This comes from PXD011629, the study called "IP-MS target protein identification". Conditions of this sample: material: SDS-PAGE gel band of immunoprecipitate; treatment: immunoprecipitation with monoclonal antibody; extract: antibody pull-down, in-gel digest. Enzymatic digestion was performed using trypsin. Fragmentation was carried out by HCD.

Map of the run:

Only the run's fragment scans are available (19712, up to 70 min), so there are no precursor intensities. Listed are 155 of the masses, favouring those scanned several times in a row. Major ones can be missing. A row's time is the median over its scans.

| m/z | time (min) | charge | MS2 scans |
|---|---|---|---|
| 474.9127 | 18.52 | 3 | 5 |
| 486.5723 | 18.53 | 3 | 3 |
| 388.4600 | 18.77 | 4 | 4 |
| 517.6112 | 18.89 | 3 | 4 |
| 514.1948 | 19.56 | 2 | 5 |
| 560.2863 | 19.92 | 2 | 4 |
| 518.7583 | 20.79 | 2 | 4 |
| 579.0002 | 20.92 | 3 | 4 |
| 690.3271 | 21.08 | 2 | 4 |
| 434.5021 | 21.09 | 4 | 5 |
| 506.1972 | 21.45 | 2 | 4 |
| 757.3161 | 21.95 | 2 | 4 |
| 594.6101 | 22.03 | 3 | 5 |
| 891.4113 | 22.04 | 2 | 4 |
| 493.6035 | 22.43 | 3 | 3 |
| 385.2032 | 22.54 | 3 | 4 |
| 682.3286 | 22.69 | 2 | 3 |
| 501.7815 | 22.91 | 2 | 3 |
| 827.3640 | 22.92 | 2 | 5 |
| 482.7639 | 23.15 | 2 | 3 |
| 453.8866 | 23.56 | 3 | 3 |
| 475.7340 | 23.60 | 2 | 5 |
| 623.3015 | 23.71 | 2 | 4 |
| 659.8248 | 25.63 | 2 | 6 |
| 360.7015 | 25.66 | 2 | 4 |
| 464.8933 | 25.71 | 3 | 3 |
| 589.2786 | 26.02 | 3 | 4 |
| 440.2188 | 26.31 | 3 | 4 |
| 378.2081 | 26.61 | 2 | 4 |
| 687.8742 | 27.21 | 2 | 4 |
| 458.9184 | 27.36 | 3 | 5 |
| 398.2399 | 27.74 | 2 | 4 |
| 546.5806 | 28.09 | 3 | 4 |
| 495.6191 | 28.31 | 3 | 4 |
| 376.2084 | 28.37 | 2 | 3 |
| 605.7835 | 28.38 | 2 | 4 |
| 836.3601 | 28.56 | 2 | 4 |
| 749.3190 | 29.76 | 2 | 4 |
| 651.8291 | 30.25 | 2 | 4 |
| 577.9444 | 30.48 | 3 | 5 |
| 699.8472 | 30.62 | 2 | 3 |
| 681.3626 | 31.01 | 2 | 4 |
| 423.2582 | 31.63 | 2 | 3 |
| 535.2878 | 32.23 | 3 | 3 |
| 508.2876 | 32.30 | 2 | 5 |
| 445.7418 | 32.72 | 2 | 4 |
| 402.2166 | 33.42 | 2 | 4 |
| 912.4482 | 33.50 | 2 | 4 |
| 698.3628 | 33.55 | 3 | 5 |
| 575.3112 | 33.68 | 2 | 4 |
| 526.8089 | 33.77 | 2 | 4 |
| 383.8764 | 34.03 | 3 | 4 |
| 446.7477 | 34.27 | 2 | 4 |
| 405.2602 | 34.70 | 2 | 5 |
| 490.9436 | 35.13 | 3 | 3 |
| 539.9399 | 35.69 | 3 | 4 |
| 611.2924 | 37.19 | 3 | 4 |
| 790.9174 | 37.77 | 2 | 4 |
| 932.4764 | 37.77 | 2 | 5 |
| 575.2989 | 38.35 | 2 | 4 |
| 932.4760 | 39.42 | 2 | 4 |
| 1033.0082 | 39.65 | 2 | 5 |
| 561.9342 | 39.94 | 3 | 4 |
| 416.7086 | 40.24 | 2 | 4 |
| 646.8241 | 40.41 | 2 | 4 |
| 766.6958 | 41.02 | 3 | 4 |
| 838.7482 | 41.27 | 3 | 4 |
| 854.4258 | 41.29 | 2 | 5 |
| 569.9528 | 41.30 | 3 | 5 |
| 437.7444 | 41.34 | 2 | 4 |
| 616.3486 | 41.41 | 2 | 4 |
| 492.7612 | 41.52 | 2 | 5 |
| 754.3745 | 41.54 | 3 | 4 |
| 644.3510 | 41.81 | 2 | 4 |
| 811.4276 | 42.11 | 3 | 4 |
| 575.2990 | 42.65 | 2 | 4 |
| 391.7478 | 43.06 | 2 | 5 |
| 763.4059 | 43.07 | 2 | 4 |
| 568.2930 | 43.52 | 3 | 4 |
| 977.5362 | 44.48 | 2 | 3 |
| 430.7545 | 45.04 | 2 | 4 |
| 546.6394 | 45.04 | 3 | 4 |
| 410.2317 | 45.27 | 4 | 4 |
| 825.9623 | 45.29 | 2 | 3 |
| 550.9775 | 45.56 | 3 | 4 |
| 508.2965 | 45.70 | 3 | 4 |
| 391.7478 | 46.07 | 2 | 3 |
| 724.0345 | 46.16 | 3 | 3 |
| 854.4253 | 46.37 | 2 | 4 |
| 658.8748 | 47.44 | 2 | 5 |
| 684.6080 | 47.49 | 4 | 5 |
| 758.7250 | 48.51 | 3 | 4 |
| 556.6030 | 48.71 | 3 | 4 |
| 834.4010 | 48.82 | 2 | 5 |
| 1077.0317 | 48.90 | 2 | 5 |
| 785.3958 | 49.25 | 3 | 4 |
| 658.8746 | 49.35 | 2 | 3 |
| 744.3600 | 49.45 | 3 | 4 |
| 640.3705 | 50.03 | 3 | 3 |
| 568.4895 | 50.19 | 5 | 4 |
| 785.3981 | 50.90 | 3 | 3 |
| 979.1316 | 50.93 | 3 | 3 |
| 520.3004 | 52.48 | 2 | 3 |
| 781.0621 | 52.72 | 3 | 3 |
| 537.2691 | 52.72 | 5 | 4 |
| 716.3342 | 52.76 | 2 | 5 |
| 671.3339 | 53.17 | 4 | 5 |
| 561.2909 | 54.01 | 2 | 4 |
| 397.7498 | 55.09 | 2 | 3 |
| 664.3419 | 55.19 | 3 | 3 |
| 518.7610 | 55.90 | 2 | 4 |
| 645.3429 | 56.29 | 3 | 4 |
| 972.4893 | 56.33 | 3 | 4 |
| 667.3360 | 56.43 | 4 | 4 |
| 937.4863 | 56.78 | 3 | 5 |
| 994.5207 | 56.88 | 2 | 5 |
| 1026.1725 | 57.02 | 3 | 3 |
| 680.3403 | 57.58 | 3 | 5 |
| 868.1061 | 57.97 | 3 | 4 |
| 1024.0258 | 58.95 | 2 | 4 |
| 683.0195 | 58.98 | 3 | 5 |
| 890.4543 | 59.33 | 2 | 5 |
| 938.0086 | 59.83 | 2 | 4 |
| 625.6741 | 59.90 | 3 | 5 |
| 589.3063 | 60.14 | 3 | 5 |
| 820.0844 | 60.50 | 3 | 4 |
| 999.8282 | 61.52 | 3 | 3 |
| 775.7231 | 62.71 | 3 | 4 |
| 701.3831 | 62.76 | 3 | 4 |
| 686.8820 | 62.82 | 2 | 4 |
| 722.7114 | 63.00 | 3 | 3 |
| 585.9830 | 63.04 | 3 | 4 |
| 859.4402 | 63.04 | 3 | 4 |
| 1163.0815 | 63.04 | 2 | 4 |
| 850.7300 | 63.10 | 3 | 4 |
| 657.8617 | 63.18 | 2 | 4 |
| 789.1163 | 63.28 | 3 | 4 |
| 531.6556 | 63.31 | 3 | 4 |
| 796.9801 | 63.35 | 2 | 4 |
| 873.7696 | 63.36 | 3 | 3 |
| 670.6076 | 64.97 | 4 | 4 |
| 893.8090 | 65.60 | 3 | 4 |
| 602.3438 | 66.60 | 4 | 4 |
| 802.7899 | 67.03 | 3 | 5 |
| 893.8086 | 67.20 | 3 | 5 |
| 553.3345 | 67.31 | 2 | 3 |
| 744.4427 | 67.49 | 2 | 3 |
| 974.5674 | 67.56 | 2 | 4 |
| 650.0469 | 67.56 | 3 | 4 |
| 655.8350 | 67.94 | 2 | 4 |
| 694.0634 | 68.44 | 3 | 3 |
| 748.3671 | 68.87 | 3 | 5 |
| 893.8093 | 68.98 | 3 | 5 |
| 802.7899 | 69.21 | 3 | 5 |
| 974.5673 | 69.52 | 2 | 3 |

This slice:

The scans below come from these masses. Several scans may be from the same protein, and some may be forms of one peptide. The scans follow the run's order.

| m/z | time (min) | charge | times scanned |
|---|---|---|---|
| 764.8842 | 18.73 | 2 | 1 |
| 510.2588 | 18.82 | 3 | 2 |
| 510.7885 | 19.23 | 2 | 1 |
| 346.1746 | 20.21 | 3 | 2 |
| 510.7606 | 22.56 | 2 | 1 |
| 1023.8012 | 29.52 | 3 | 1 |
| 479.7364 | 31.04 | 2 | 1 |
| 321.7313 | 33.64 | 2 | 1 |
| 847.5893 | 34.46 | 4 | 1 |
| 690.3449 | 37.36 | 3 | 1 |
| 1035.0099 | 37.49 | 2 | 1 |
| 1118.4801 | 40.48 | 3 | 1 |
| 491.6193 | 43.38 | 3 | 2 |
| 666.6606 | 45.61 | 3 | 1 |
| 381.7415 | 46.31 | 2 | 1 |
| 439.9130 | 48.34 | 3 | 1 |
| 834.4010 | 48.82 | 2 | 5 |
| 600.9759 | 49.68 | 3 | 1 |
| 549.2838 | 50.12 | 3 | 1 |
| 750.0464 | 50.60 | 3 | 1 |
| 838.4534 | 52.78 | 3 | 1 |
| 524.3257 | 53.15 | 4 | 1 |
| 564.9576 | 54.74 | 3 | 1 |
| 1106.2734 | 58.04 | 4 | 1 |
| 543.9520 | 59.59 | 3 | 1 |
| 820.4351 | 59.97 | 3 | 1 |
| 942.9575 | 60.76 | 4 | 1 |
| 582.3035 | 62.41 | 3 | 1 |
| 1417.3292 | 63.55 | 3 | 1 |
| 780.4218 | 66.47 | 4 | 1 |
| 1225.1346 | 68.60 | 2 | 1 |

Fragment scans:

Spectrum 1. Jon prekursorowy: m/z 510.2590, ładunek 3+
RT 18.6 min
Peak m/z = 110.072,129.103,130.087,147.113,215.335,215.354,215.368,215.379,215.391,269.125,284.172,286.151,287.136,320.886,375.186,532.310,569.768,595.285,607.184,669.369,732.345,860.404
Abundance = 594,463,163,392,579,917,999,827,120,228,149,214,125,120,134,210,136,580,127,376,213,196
Assignment: ERPPDHQHSAQVK (confidence 0.99)
From: Extended synaptotagmin-2 (ESYT2, A0FGR8, Homo sapiens)
Explained peaks:
147.11,y1
532.31,y5
669.37,y6
286.15,b2
595.29,b5
732.35,b6
860.40,b7
129.10,y1-18
130.09,y1-17
269.13,b2-17
287.14,int. SAQ
110.07,imm H

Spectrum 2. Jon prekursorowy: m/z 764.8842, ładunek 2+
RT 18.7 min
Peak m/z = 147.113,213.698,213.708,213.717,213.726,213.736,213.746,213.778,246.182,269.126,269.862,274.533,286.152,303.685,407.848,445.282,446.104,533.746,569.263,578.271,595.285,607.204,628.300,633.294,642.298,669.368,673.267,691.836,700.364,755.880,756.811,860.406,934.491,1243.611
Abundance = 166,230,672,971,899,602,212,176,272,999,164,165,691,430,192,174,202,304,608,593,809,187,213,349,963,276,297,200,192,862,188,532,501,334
Same neutral mass as scan 1, at another charge and at about the same time. Recurring here: that scan's b2, b5, b7, y1 and y6.
Assignment: ERPPDHQHSAQVK (confidence 0.99)
From: Extended synaptotagmin-2 (ESYT2, A0FGR8, Homo sapiens)
Explained peaks:
147.11,y1
246.18,y2
445.28,y4
669.37,y6
934.49,y8
1243.61,y11
700.36,y12^2
286.15,b2
595.29,b5
860.41,b7
578.27,b10^2
642.30,b11^2
691.84,b12^2
269.13,b2-17
533.75,b9-18^2
569.26,b10-18^2
633.29,b11-18^2
755.88,p-18^2

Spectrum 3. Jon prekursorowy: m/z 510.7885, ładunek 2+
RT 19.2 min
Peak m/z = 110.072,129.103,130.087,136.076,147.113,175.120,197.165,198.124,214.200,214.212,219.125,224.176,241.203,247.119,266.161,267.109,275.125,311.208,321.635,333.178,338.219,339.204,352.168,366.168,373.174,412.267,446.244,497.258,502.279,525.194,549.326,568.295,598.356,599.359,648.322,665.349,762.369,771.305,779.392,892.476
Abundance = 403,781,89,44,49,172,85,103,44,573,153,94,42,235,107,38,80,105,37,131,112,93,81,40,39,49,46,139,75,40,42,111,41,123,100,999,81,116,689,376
Assignment: KLNPAANHR (confidence 0.99)
From: Glycerophosphodiester phosphodiesterase 1 (GDE1, Q9NZC3, Homo sapiens)
Explained peaks:
175.12,y1
497.26,y4
568.30,y5
665.35,y6
333.18,y6^2
779.39,y7
892.48,y8
648.32,y6-17
762.37,y7-17
224.18,b2-18
338.22,b3-18
339.20,b3-17
502.28,p-17^2
110.07,imm H

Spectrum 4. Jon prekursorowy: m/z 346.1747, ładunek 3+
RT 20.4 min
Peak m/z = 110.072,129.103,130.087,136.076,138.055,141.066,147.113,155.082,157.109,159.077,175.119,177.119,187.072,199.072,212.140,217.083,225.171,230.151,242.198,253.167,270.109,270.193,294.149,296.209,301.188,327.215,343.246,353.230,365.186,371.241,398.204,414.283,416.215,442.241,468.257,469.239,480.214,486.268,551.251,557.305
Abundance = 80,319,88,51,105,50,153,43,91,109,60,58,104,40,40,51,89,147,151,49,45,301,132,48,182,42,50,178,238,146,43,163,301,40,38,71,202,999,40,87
Assignment: RLTDADAM(+15.99)K (confidence 0.99)
From: ATP synthase F(1) complex subunit alpha, mitochondrial (ATP5F1A, P25705, Homo sapiens)
Explained peaks:
147.11,y1
294.15,y2
365.19,y3
480.21,y4
551.25,y5
270.19,b2
371.24,b3
486.27,b4
557.31,b5
129.10,y1-18
130.09,y1-17
230.15,y2-64
301.19,y3-64
416.22,y4-64
253.17,b2-17
353.23,b3-18
177.12,b3-18^2
468.26,b4-18
469.24,b4-17
242.20,a2
343.25,a3
159.08,int. DA-28
187.07,int. DA
199.07,int. TD-18
217.08,int. TD

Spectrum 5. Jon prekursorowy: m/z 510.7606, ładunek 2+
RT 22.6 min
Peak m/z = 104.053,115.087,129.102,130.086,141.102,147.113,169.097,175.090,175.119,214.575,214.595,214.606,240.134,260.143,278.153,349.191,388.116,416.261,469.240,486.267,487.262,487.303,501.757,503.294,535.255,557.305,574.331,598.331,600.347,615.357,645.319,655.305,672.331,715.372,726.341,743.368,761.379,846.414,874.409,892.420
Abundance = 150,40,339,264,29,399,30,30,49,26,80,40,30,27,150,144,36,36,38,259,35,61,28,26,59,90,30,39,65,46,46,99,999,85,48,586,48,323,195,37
Against scan 4, this peptide measures about 16.00 Da lighter. Recurring here: scan 4's b4, b5 and y1. Shifted by that mass: that scan's y2 to 278.15, y3 to 349.19, y5 to 535.26.
Assignment: RLTDADAMK (confidence 0.99)
From: ATP synthase F(1) complex subunit alpha, mitochondrial (ATP5F1A, P25705, Homo sapiens)
Explained peaks:
147.11,y1
278.15,y2
349.19,y3
535.26,y5
486.27,b4
557.31,b5
672.33,b6
743.37,b7
874.41,b8
129.10,y1-18
130.09,y1-17
260.14,y2-18
469.24,b4-17
655.31,b6-17
726.34,b7-17
715.37,a7
846.41,a8
501.76,p-18^2
104.05,imm M

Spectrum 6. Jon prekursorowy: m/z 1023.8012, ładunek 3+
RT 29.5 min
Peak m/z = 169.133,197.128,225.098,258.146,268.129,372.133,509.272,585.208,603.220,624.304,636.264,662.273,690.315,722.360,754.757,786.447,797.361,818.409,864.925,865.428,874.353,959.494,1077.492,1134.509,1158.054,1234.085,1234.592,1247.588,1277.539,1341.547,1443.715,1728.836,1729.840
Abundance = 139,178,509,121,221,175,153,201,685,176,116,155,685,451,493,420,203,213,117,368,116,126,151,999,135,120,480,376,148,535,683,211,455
Assignment: SHM(+15.99)SGSPGPGGSNTAPSTPVIGGSDKPGMEEK (confidence 0.90)
From: Extended synaptotagmin-2 (ESYT2, A0FGR8, Homo sapiens)
Explained peaks:
690.32,y6
818.41,y7
1077.49,y10
1134.51,y11
1247.59,y12
624.30,y12^2
1443.72,y14
722.36,y14^2
1728.84,y17
864.93,y17^2
1234.09,y26^2
225.10,b2
372.13,b3
603.22,b6
1341.55,b15
258.15,y2-18
585.21,b6-18
662.27,b15-18^2
169.13,int. PV-28
197.13,int. PV

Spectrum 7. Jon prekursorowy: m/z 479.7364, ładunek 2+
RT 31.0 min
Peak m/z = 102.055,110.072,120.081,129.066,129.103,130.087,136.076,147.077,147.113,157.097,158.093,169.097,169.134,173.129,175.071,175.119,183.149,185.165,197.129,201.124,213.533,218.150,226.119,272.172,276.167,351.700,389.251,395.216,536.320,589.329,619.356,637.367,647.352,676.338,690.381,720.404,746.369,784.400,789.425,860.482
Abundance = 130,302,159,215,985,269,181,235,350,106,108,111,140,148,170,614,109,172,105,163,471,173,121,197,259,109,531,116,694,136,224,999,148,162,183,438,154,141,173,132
Assignment: SSM(+15.99)TFLTR (confidence 0.99)
From: RNA-splicing ligase RtcB homolog (RTCB, Q9Y3I0, Homo sapiens)
Explained peaks:
175.12,y1
276.17,y2
389.25,y3
536.32,y4
637.37,y5
784.40,y6
175.07,b2
158.09,y1-17
619.36,y5-18
720.40,y6-64
147.08,a2
120.08,imm F

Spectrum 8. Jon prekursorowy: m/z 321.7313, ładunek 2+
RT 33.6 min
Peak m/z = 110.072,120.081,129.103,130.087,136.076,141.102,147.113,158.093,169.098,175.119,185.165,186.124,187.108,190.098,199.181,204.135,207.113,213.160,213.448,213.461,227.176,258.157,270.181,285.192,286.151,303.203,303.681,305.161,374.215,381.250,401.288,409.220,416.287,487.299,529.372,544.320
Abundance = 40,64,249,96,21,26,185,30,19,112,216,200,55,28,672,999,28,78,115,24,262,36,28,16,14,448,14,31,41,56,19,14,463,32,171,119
Assignment: no reliable match

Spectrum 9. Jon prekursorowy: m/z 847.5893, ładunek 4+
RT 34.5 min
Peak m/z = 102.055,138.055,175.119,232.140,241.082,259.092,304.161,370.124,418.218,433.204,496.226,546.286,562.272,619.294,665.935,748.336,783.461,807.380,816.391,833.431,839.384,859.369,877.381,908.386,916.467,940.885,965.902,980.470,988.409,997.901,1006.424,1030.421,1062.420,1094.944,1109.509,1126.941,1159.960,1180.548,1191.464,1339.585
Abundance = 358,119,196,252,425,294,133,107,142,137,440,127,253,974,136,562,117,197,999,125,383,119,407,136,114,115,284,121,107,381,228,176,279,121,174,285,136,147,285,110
Assignment: SHRDPFFGGM(+15.99)TRDEDDDEEEEEEGGSWGR (confidence 0.90)
From: HCLS1-associated protein X-1 (HAX1, O00165, Homo sapiens)
Explained peaks:
175.12,y1
232.14,y2
418.22,y3
562.27,y5
619.29,y6
748.34,y7
877.38,y8
1006.42,y9
496.23,b4
997.90,b17^2
1062.42,b18^2
1126.94,b19^2
1191.46,b20^2
859.37,y8-18
988.41,y9-18
241.08,int. EE-18
259.09,int. EE
102.06,imm E

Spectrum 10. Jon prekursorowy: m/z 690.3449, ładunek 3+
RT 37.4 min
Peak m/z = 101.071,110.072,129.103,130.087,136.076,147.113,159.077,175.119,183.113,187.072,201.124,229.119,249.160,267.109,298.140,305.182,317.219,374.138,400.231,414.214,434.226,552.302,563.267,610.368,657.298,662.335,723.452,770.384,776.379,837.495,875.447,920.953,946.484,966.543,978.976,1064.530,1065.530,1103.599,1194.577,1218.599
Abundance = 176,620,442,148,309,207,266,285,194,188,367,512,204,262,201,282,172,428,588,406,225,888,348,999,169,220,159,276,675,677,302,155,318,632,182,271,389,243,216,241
Assignment: IDSIADHVNSAAVNVEEGTK (confidence 0.99)
From: Syntaxin-17 (STX17, P56962, Homo sapiens)
Explained peaks:
147.11,y1
305.18,y3
434.23,y4
563.27,y5
662.34,y6
776.38,y7
875.45,y8
946.48,y9
1218.60,y12
920.95,y18^2
229.12,b2
1194.58,b12
129.10,y1-18
130.09,y1-17
298.14,b3-18
201.12,a2
110.07,imm H

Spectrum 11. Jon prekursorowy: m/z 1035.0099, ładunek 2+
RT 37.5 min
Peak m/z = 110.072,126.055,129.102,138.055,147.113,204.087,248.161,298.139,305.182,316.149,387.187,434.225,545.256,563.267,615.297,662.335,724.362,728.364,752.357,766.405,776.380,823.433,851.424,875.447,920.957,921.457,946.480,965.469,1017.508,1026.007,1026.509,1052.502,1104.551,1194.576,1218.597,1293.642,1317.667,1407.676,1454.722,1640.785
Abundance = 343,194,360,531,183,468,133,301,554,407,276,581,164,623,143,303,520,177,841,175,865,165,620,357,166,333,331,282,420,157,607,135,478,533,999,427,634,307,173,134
The same neutral mass as scan 10, in a different charge state and at about the same time. Shared peaks include scan 10's y4, y5, y6, y7, y8, y9, y12 and y18^2.
Assignment: IDSIADHVNSAAVNVEEGTK (confidence 0.99)
From: Syntaxin-17 (STX17, P56962, Homo sapiens)
Explained peaks:
147.11,y1
248.16,y2
305.18,y3
434.23,y4
563.27,y5
662.34,y6
776.38,y7
875.45,y8
946.48,y9
1104.55,y11
1218.60,y12
1317.67,y13
1454.72,y14
1640.79,y16
920.96,y18^2
316.15,b3
615.30,b6
752.36,b7
851.42,b8
965.47,b9
1052.50,b10
1194.58,b12
1293.64,b13
1407.68,b14
129.10,y1-18
545.26,y5-18
298.14,b3-18
724.36,a7
823.43,a8
1026.01,p-18^2
387.19,int. DSIA
110.07,imm H
921.46,y18^2 13C

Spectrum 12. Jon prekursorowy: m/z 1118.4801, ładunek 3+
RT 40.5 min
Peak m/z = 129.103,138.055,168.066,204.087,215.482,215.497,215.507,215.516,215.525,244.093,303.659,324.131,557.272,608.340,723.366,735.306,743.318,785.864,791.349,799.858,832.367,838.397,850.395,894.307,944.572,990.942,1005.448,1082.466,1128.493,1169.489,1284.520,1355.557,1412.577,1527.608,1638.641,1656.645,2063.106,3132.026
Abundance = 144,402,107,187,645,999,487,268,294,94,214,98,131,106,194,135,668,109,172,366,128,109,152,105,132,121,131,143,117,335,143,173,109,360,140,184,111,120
Assignment: SKEGHSLEMENENLVEN(+0.98)GADSDEDDNSFLK (confidence 0.90)
From: LIM domain and actin-binding protein 1 (LIMA1, Q9UHB6, Homo sapiens)
Explained peaks:
608.34,y5
723.37,y6
838.40,y7
1082.47,y9
1169.49,y10
1284.52,y11
1355.56,y12
1412.58,y13
1527.61,y14
1656.65,y15
1128.49,b10
743.32,b13^2
799.86,b14^2
129.10,y1-18
1638.64,y15-18
850.40,b8-18
791.35,b14-17^2
990.94,b18-18^2
244.09,int. EN
324.13,int. EGH

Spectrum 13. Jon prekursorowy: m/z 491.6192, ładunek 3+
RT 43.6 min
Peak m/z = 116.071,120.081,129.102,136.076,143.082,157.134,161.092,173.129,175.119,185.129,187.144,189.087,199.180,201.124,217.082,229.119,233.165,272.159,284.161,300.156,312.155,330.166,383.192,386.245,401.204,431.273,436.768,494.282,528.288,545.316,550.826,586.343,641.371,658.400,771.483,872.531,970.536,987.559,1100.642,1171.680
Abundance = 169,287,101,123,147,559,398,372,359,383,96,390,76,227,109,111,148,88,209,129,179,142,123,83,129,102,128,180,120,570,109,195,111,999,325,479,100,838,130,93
Assignment: TSIAIDTIINQKR (confidence 0.99)
From: ATP synthase F(1) complex subunit alpha, mitochondrial (ATP5F1A, P25705, Homo sapiens)
Explained peaks:
175.12,y1
431.27,y3
545.32,y4
658.40,y5
771.48,y6
386.25,y6^2
872.53,y7
436.77,y7^2
987.56,y8
494.28,y8^2
1100.64,y9
550.83,y9^2
1171.68,y10
586.34,y10^2
189.09,b2
528.29,y4-17
641.37,y5-17
970.54,y8-17
284.16,b3-18
161.09,a2
157.13,int. IA-28
173.13,int. SI-28
185.13,int. IA
201.12,int. SI
217.08,int. DT
229.12,int. ID
272.16,int. SIA
300.16,int. AID
312.16,int. IDT-18
330.17,int. IDT
401.20,int. AIDT

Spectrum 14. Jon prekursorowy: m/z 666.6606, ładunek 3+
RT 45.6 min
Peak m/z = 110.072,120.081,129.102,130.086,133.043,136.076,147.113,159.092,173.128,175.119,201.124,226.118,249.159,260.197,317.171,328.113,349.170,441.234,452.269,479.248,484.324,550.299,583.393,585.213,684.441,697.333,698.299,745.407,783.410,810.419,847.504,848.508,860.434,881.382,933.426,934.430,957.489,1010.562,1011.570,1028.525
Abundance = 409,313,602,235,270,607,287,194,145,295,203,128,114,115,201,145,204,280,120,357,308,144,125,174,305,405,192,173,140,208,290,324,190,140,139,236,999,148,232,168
Assignment: LGHELM(+15.99)LC(+57.02)APDDQELLK (confidence 0.99)
From: HAUS augmin-like complex subunit 7 (HAUS7, Q99871, Homo sapiens)
Explained peaks:
147.11,y1
260.20,y2
745.41,y6
860.43,y7
957.49,y8
479.25,y8^2
1028.53,y9
550.30,b5
697.33,b6
349.17,b6^2
810.42,b7
129.10,y1-18
130.09,y1-17
934.43,y16-17^2
328.11,int. PDD
585.21,int. PDDQE
698.30,int. PDDQEL
110.07,imm H
133.04,imm C(cam)

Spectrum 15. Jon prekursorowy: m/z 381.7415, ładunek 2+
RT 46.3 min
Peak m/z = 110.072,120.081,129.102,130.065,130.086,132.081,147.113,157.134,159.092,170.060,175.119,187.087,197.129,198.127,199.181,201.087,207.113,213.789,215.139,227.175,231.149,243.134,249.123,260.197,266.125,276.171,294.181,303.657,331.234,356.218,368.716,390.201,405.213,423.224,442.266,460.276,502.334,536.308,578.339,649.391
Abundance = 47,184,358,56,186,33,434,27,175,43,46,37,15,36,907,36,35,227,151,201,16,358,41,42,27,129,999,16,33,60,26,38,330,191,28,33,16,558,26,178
Assignment: not identified

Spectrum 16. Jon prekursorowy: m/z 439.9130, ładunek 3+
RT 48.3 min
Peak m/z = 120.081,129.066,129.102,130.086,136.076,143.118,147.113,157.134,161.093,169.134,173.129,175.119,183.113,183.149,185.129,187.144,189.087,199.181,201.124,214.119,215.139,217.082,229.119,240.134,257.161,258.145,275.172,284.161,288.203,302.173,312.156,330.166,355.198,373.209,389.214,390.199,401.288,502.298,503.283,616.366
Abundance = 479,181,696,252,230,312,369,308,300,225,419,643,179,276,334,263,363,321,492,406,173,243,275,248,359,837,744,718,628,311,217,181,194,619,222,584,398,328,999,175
Against scan 13, the neutral mass is about 155.12 Da lighter. Recurring here: that scan's b2. Shifted by that mass: that scan's y4 to 390.20 (y3 here), y5 to 503.28 (y4 here), y6 to 616.37 (y5 here).
Assignment: TSIAIDTIIN(+0.98)QK (confidence 0.99)
From: ATP synthase F(1) complex subunit alpha, mitochondrial (ATP5F1A, P25705, Homo sapiens)
Explained peaks:
147.11,y1
275.17,y2
390.20,y3
503.28,y4
616.37,y5
189.09,b2
302.17,b3
373.21,b4
129.10,y1-18
130.09,y1-17
257.16,y2-18
258.15,y2-17
284.16,b3-18
355.20,b4-18
161.09,a2
157.13,int. IA-28
173.13,int. SI-28
183.11,int. SI-18
185.13,int. IA
187.14,int. TI-28
201.12,int. SI
215.14,int. TI
217.08,int. DT
229.12,int. ID
312.16,int. IDT-18
330.17,int. IDT

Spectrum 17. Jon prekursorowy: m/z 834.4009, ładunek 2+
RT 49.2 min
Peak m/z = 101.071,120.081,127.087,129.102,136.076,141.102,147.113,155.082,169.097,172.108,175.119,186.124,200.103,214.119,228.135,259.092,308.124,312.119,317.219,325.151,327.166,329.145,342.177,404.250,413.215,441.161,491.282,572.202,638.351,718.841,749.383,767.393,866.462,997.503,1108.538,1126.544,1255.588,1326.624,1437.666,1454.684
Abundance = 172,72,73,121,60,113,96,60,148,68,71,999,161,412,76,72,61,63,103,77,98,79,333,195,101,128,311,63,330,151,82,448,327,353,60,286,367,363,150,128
Assignment: NVQAEEMVEFSSGLK (confidence 0.99)
From: ATP synthase F(1) complex subunit alpha, mitochondrial (ATP5F1A, P25705, Homo sapiens)
Explained peaks:
147.11,y1
317.22,y3
404.25,y4
491.28,y5
638.35,y6
767.39,y7
866.46,y8
997.50,y9
1126.54,y10
1255.59,y11
1326.62,y12
1454.68,y13
214.12,b2
342.18,b3
413.22,b4
129.10,y1-18
749.38,y7-18
1108.54,y10-18
1437.67,y13-17
718.84,y13-18^2
325.15,b3-17
186.12,a2
172.11,int. QA-28
200.10,int. QA
228.14,int. VQ
259.09,int. EE
329.15,int. QAE
101.07,imm Q
120.08,imm F

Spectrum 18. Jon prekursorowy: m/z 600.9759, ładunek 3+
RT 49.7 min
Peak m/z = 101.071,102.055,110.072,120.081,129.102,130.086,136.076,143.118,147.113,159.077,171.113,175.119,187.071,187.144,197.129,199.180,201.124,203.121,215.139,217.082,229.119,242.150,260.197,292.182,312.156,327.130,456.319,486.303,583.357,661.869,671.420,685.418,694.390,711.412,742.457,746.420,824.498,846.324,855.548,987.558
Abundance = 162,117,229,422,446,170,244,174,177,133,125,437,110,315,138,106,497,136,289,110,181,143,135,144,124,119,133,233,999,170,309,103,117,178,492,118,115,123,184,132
Assignment: QFNDEETLLQPPLTR (confidence 0.90)
From: Syntaxin-17 (STX17, P56962, Homo sapiens)
Explained peaks:
175.12,y1
486.30,y4
583.36,y5
292.18,y5^2
711.41,y6
824.50,y7
694.39,y6-17
846.32,b7-18
101.07,a1
102.06,imm E
120.08,imm F

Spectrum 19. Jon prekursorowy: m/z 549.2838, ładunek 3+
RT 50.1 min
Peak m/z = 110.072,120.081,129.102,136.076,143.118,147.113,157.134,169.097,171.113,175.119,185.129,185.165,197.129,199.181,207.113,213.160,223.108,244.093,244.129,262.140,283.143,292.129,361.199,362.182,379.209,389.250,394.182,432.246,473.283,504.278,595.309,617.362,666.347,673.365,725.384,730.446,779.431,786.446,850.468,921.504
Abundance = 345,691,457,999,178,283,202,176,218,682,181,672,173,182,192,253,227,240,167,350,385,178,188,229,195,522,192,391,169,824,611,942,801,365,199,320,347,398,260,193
Assignment: QLHFM(+15.99)DQLLDTIR (confidence 0.99)
From: HAUS augmin-like complex subunit 7 (HAUS7, Q99871, Homo sapiens)
Explained peaks:
175.12,y1
389.25,y3
504.28,y4
617.36,y5
730.45,y6
379.21,b3
244.13,y4-17^2
361.20,b3-18
362.18,b3-17
110.07,imm H
120.08,imm F
Likely co-fragmented peptide: VINEPTAAALAYGLDK/3 at m/z 549.30, with y1 147.11, b2 213.16, y2 262.14, y4 432.25, y5 595.31, y6 666.35, b7 725.38, y7 779.43, y8 850.47, y9 921.50

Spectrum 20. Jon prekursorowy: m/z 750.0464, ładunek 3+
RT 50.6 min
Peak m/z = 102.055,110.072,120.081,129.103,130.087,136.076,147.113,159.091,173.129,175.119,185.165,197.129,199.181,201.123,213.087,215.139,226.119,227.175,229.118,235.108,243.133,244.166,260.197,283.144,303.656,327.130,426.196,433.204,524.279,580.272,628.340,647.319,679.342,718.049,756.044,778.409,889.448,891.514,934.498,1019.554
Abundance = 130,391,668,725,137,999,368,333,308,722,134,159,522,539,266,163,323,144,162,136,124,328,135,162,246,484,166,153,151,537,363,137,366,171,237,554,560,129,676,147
Assignment: KGM(+15.99)SLNLEPDNVGVVVFGNDK (confidence 0.90)
From: ATP synthase F(1) complex subunit alpha, mitochondrial (ATP5F1A, P25705, Homo sapiens)
Explained peaks:
147.11,y1
433.20,y4
580.27,y5
679.34,y6
778.41,y7
934.50,y9
647.32,b6
889.45,b8
129.10,y1-18
130.09,y1-17
327.13,int. PDN
426.20,int. PDNV
102.06,imm E
120.08,imm F

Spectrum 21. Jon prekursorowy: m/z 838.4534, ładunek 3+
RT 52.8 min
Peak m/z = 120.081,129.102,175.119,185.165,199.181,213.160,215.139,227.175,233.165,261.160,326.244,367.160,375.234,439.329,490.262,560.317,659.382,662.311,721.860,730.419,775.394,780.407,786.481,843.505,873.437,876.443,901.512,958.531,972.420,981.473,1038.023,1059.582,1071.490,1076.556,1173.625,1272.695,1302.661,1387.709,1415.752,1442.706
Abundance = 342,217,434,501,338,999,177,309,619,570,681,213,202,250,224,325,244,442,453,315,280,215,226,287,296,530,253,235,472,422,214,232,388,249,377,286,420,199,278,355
Assignment: VLIIITDGEATDSGNIDAAKDIIR (confidence 0.90)
From: Integrin alpha-L (ITGAL, P20701, Homo sapiens)
Explained peaks:
175.12,y1
786.48,y7
901.51,y8
1272.70,y12
1387.71,y13
780.41,y15^2
873.44,y17^2
981.47,y19^2
1038.02,y20^2
213.16,b2
326.24,b3
439.33,b4
185.17,a2
Likely co-fragmented peptide: VPFC(+57.02)GPGEQVPGPDSLTLGDDSIR/3 at m/z 838.40, with y3 375.23, y4 490.26, y6 662.31, y7 775.39, y8 876.44, b9 972.42, b10 1071.49, y10 1076.56, y14 1442.71

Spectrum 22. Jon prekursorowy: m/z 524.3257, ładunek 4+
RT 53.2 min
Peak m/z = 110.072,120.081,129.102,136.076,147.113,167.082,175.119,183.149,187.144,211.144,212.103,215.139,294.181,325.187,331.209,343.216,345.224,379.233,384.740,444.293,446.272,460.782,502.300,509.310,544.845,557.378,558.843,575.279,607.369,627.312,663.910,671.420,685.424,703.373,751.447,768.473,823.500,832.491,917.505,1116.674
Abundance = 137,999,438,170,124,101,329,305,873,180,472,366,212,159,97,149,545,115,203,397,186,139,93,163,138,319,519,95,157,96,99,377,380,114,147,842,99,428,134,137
Assignment: IKENKPLPPVPIPNLVGIR (confidence 0.98)
From: Mannosyl-oligosaccharide 1,2-alpha-mannosidase IB (MAN1A2, O60476, Homo sapiens)
Explained peaks:
175.12,y1
345.22,y3
444.29,y4
557.38,y5
671.42,y6
768.47,y7
384.74,y7^2
823.50,b7
460.78,b8^2
509.31,b9^2
1116.67,b10
558.84,b10^2
607.37,b11^2
663.91,b12^2
751.45,y7-17
183.15,int. PL-28
211.14,int. PL
212.10,int. PN
294.18,int. PPV
325.19,int. IPN

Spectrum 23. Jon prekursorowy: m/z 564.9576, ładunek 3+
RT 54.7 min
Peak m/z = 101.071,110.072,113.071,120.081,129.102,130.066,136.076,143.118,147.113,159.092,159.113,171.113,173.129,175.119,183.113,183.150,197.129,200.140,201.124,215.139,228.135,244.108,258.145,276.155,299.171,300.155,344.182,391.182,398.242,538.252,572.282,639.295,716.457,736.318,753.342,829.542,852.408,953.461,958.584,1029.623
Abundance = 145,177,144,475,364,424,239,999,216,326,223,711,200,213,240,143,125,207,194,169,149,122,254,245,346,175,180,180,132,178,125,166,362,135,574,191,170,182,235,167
Assignment: GIQVVGWTVNTFDEK (confidence 0.99)
From: Glycerophosphodiester phosphodiesterase 1 (GDE1, Q9NZC3, Homo sapiens)
Explained peaks:
147.11,y1
276.16,y2
391.18,y3
538.25,y4
639.30,y5
753.34,y6
852.41,y7
953.46,y8
171.11,b2
299.17,b3
398.24,b4
129.10,y1-18
258.15,y2-18
130.07,y2-17^2
736.32,y6-17
143.12,a2
173.13,int. TV-28
183.11,int. TV-18
200.14,int. QV-28
201.12,int. TV
228.14,int. QV
244.11,int. GW
101.07,imm Q
120.08,imm F
159.09,imm W

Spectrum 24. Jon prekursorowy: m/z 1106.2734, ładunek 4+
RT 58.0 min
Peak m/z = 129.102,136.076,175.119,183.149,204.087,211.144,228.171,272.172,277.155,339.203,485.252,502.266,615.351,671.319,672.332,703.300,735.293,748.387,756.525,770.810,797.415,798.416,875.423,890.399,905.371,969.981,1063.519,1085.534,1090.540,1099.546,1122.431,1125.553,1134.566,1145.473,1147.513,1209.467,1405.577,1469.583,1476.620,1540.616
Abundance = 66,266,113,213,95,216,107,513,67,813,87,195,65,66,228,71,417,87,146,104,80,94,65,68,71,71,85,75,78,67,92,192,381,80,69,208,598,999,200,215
Assignment: RLTDADAM(+15.99)KYTIVVSATASDAAPLQYLAPYSGC(+57.02)SM(+15.99)GEYFR (confidence 0.90)
From: ATP synthase F(1) complex subunit alpha, mitochondrial (ATP5F1A, P25705, Homo sapiens)
Explained peaks:
175.12,y1
485.25,y3
671.32,y5
905.37,y7
1122.43,y9
1209.47,y10
1469.58,y12
735.29,y12^2
1540.62,y13
770.81,y13^2
672.33,b6
890.40,b8
797.42,b14^2
1063.52,b20^2
1134.57,b22^2
1145.47,y10-64
1405.58,y12-64
1476.62,y13-64
1090.54,b21-17^2
1125.55,b22-18^2
183.15,int. PL-28
211.14,int. PL
277.16,int. YL
339.20,int. PLQ
502.27,int. PLQY
615.35,int. PLQYL
136.08,imm Y

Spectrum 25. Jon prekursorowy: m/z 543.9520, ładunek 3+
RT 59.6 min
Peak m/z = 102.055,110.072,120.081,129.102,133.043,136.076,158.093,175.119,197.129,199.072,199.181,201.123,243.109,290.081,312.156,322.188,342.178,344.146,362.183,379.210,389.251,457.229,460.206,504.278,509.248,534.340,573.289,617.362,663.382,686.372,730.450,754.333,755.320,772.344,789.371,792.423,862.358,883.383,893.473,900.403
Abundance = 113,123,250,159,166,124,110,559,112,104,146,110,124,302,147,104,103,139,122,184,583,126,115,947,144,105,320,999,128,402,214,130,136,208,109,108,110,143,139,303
Relative to scan 19, this peptide measures about 16.00 Da lighter. Shared peaks include that scan's b3, y1, y3, y4, y5 and y6.
Assignment: QLHFMDQLLDTIR (confidence 0.99)
From: HAUS augmin-like complex subunit 7 (HAUS7, Q99871, Homo sapiens)
Explained peaks:
175.12,y1
389.25,y3
504.28,y4
617.36,y5
730.45,y6
379.21,b3
772.34,b6
900.40,b7
158.09,y1-17
362.18,b3-17
509.25,b4-17
754.33,b6-18
755.32,b6-17
883.38,b7-17
110.07,imm H
120.08,imm F

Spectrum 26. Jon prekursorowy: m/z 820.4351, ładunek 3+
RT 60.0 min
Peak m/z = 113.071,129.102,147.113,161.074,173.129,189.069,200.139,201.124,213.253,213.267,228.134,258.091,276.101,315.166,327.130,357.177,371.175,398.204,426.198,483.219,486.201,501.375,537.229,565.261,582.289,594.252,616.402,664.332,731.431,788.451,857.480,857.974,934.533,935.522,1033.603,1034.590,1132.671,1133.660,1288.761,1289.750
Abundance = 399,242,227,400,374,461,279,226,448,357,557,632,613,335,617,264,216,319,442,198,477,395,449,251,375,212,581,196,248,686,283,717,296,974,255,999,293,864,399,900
Assignment: GMSLNLEPDNVGVVVFGN(+0.98)DKLIK (confidence 0.99)
From: ATP synthase F(1) complex subunit alpha, mitochondrial (ATP5F1A, P25705, Homo sapiens)
Explained peaks:
147.11,y1
501.38,y4
616.40,y5
731.43,y6
788.45,y7
935.52,y8
1034.59,y9
1133.66,y10
1289.75,y12
857.97,y16^2
189.07,b2
276.10,b3
129.10,y1-18
258.09,b3-18
371.18,b4-18
486.20,b5-17
161.07,a2
173.13,int. SL-28
200.14,int. LN-28
201.12,int. SL
228.13,int. LN
315.17,int. SLN
327.13,int. PDN
357.18,int. NLE
426.20,int. PDNV
483.22,int. PDNVG
582.29,int. PDNVGV

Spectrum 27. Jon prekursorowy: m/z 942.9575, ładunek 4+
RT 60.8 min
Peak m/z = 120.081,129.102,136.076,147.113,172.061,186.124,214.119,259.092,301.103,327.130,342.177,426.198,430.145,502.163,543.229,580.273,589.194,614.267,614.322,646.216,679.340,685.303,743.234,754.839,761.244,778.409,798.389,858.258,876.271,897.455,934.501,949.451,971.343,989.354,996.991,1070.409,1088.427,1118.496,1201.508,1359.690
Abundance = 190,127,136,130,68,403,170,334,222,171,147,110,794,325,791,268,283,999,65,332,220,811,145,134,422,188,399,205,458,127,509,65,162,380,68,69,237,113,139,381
Assignment: NVQAEEM(+15.99)VEFSSGLKGMSLNLEPDNVGVVVFGNDK (confidence 0.35) / NVQAEEMVEFSSGLKGM(+15.99)SLNLEPDNVGVVVFGNDK (confidence 0.25)
From: ATP synthase F(1) complex subunit alpha, mitochondrial (ATP5F1A, P25705, Homo sapiens), if the peptide is right
Explained peaks (first sequence):
147.11,y1
580.27,y5
679.34,y6
778.41,y7
934.50,y9
1359.69,y13
214.12,b2
342.18,b3
129.10,y1-18
186.12,a2
327.13,int. PDN
426.20,int. PDNV
120.08,imm F

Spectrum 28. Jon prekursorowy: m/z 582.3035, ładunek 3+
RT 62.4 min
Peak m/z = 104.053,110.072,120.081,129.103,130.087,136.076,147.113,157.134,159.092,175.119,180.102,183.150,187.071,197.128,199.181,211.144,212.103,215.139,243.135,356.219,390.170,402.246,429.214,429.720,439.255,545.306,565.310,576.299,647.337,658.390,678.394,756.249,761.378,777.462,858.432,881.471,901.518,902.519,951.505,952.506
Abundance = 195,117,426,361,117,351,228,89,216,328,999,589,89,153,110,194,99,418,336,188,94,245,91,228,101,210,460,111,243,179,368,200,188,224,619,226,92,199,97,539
Assignment: LEWLTLMPNASNLDK (confidence 0.99)
From: Extended synaptotagmin-2 (ESYT2, A0FGR8, Homo sapiens)
Explained peaks:
147.11,y1
576.30,y5
647.34,y6
761.38,y7
858.43,y8
429.72,y8^2
243.14,b2
429.21,b3
129.10,y1-18
130.09,y1-17
215.14,a2
104.05,imm M
159.09,imm W

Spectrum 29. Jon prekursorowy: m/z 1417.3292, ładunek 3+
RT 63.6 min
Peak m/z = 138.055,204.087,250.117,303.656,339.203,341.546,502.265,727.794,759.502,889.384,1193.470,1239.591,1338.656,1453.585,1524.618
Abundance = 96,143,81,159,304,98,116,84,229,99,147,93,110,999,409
Assignment: LTDADAM(+15.99)KYTIVVSATASDAAPLQYLAPYSGC(+57.02)SMGEYFR (confidence 0.60)
From: ATP synthase F(1) complex subunit alpha, mitochondrial (ATP5F1A, P25705, Homo sapiens), if the peptide is right
Explained peaks:
889.38,y7
1193.47,y10
1453.59,y12
1524.62,y13
1239.59,b11
1338.66,b12
339.20,int. PLQ
502.27,int. PLQY

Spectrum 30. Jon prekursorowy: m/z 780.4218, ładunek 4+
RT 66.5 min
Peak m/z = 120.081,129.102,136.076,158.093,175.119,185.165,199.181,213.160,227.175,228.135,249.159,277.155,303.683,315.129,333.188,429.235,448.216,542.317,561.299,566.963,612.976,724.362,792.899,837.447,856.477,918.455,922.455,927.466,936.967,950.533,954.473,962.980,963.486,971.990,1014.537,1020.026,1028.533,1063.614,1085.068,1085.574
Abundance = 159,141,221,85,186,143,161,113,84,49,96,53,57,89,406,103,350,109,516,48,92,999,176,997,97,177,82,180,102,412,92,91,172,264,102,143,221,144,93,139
Assignment: VLTDIKADKDQANDGLSSALLILYLDSAR (confidence 0.99)
From: Extended synaptotagmin-2 (ESYT2, A0FGR8, Homo sapiens)
Explained peaks:
175.12,y1
333.19,y3
448.22,y4
561.30,y5
724.36,y6
837.45,y7
950.53,y8
1063.61,y9
213.16,b2
429.24,b4
542.32,b5
856.48,b8
792.90,b15^2
971.99,b19^2
1028.53,b20^2
1085.07,b21^2
158.09,y1-17
927.47,b18-18^2
962.98,b19-18^2
963.49,b19-17^2
1020.03,b20-17^2
185.17,a2
199.18,int. LL-28
227.18,int. LL
249.16,int. LY-28
277.16,int. LY
315.13,int. DQA
136.08,imm Y
1085.57,b21^2 13C

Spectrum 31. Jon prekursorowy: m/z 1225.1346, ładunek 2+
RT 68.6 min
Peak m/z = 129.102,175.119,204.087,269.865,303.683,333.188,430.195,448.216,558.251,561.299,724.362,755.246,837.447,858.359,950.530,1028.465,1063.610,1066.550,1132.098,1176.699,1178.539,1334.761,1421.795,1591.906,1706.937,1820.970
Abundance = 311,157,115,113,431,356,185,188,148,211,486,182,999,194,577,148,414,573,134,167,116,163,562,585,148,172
Relative to scan 30, the neutral mass is about 669.40 Da lighter. The peaks in common include scan 30's y1, y3, y4, y5, y6, y7, y8 and y9.
Assignment: ADKDQANDGLSSALLILYLDSAR (confidence 0.99)
From: Extended synaptotagmin-2 (ESYT2, A0FGR8, Homo sapiens)
Explained peaks:
175.12,y1
333.19,y3
448.22,y4
561.30,y5
724.36,y6
837.45,y7
950.53,y8
1063.61,y9
1176.70,y10
1334.76,y12
1421.80,y13
1591.91,y15
1706.94,y16
1820.97,y17
1132.10,y21^2
430.20,b4
558.25,b5
858.36,b8
1028.47,b10

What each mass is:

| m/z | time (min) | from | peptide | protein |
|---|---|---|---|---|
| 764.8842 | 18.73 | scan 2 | ERPPDHQHSAQVK | ESYT2 |
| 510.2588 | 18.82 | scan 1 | ERPPDHQHSAQVK | ESYT2 |
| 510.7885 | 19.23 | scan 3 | KLNPAANHR | GDE1 |
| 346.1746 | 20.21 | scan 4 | RLTDADAM(+15.99)K | ATP5F1A |
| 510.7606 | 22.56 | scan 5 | RLTDADAMK | ATP5F1A |
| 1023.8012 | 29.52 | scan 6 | SHM(+15.99)SGSPGPGGSNTAPSTPVIGGSDKPGMEEK | ESYT2 |
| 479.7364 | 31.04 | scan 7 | SSM(+15.99)TFLTR | RTCB |
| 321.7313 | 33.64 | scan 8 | no label | - |
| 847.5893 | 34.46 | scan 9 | SHRDPFFGGM(+15.99)TRDEDDDEEEEEEGGSWGR | HAX1 |
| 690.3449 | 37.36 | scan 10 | IDSIADHVNSAAVNVEEGTK | STX17 |
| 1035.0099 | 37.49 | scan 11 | IDSIADHVNSAAVNVEEGTK | STX17 |
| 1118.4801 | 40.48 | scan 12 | SKEGHSLEMENENLVEN(+0.98)GADSDEDDNSFLK | LIMA1 |
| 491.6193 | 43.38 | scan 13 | TSIAIDTIINQKR | ATP5F1A |
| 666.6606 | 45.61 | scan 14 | LGHELM(+15.99)LC(+57.02)APDDQELLK | HAUS7 |
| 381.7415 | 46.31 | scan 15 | no label | - |
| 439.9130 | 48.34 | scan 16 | TSIAIDTIIN(+0.98)QK | ATP5F1A |
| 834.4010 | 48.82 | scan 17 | NVQAEEMVEFSSGLK | ATP5F1A |
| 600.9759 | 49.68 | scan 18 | QFNDEETLLQPPLTR | STX17 |
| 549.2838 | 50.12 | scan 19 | QLHFM(+15.99)DQLLDTIR | HAUS7 |
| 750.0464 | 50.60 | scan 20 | KGM(+15.99)SLNLEPDNVGVVVFGNDK | ATP5F1A |
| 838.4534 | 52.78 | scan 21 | VLIIITDGEATDSGNIDAAKDIIR | ITGAL |
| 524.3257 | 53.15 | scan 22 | IKENKPLPPVPIPNLVGIR | MAN1A2 |
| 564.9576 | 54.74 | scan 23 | GIQVVGWTVNTFDEK | GDE1 |
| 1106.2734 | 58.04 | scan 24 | RLTDADAM(+15.99)KYTIVVSATASDAAPLQYLAPYSGC(+57.02)SM(+15.99)GEYFR | ATP5F1A |
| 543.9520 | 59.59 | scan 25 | QLHFMDQLLDTIR | HAUS7 |
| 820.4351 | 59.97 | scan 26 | GMSLNLEPDNVGVVVFGN(+0.98)DKLIK | ATP5F1A |
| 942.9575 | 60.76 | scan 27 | NVQAEEM(+15.99)VEFSSGLKGMSLNLEPDNVGVVVFGNDK (only a guess) | ATP5F1A, if the peptide is right |
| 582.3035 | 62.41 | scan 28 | LEWLTLMPNASNLDK | ESYT2 |
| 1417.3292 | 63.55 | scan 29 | LTDADAM(+15.99)KYTIVVSATASDAAPLQYLAPYSGC(+57.02)SMGEYFR (uncertain) | ATP5F1A, if the peptide is right |
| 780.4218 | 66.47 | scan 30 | VLTDIKADKDQANDGLSSALLILYLDSAR | ESYT2 |
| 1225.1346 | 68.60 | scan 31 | ADKDQANDGLSSALLILYLDSAR | ESYT2 |

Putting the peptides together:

- Scans 1, 2, 6, 28, 30 and 31: 5 peptides of Extended synaptotagmin-2 (ESYT2, A0FGR8, Homo sapiens). These scans cover residues 503-546, 661-673 and 688-719 of its 921 residues.
- Scans 3 and 23: 2 peptides of Glycerophosphodiester phosphodiesterase 1 (GDE1, Q9NZC3, Homo sapiens). These scans cover residues 136-144 and 293-307 of its 331 residues.
- Scans 4, 5, 13, 16, 17, 20, 24 and 26: 7 peptides of ATP synthase F(1) complex subunit alpha, mitochondrial (ATP5F1A, P25705, Homo sapiens). These scans cover residues 89-126, 219-231 and 262-301 of its 553 residues. Scans 27 and 29 may belong here too.
- Scans 10, 11 and 18: 2 peptides of Syntaxin-17 (STX17, P56962, Homo sapiens). These scans cover residues 119-133 and 200-219 of its 302 residues.
- Scans 14, 19 and 25: 2 peptides of HAUS augmin-like complex subunit 7 (HAUS7, Q99871, Homo sapiens). These scans cover residues 102-118 and 126-138 of its 358 residues.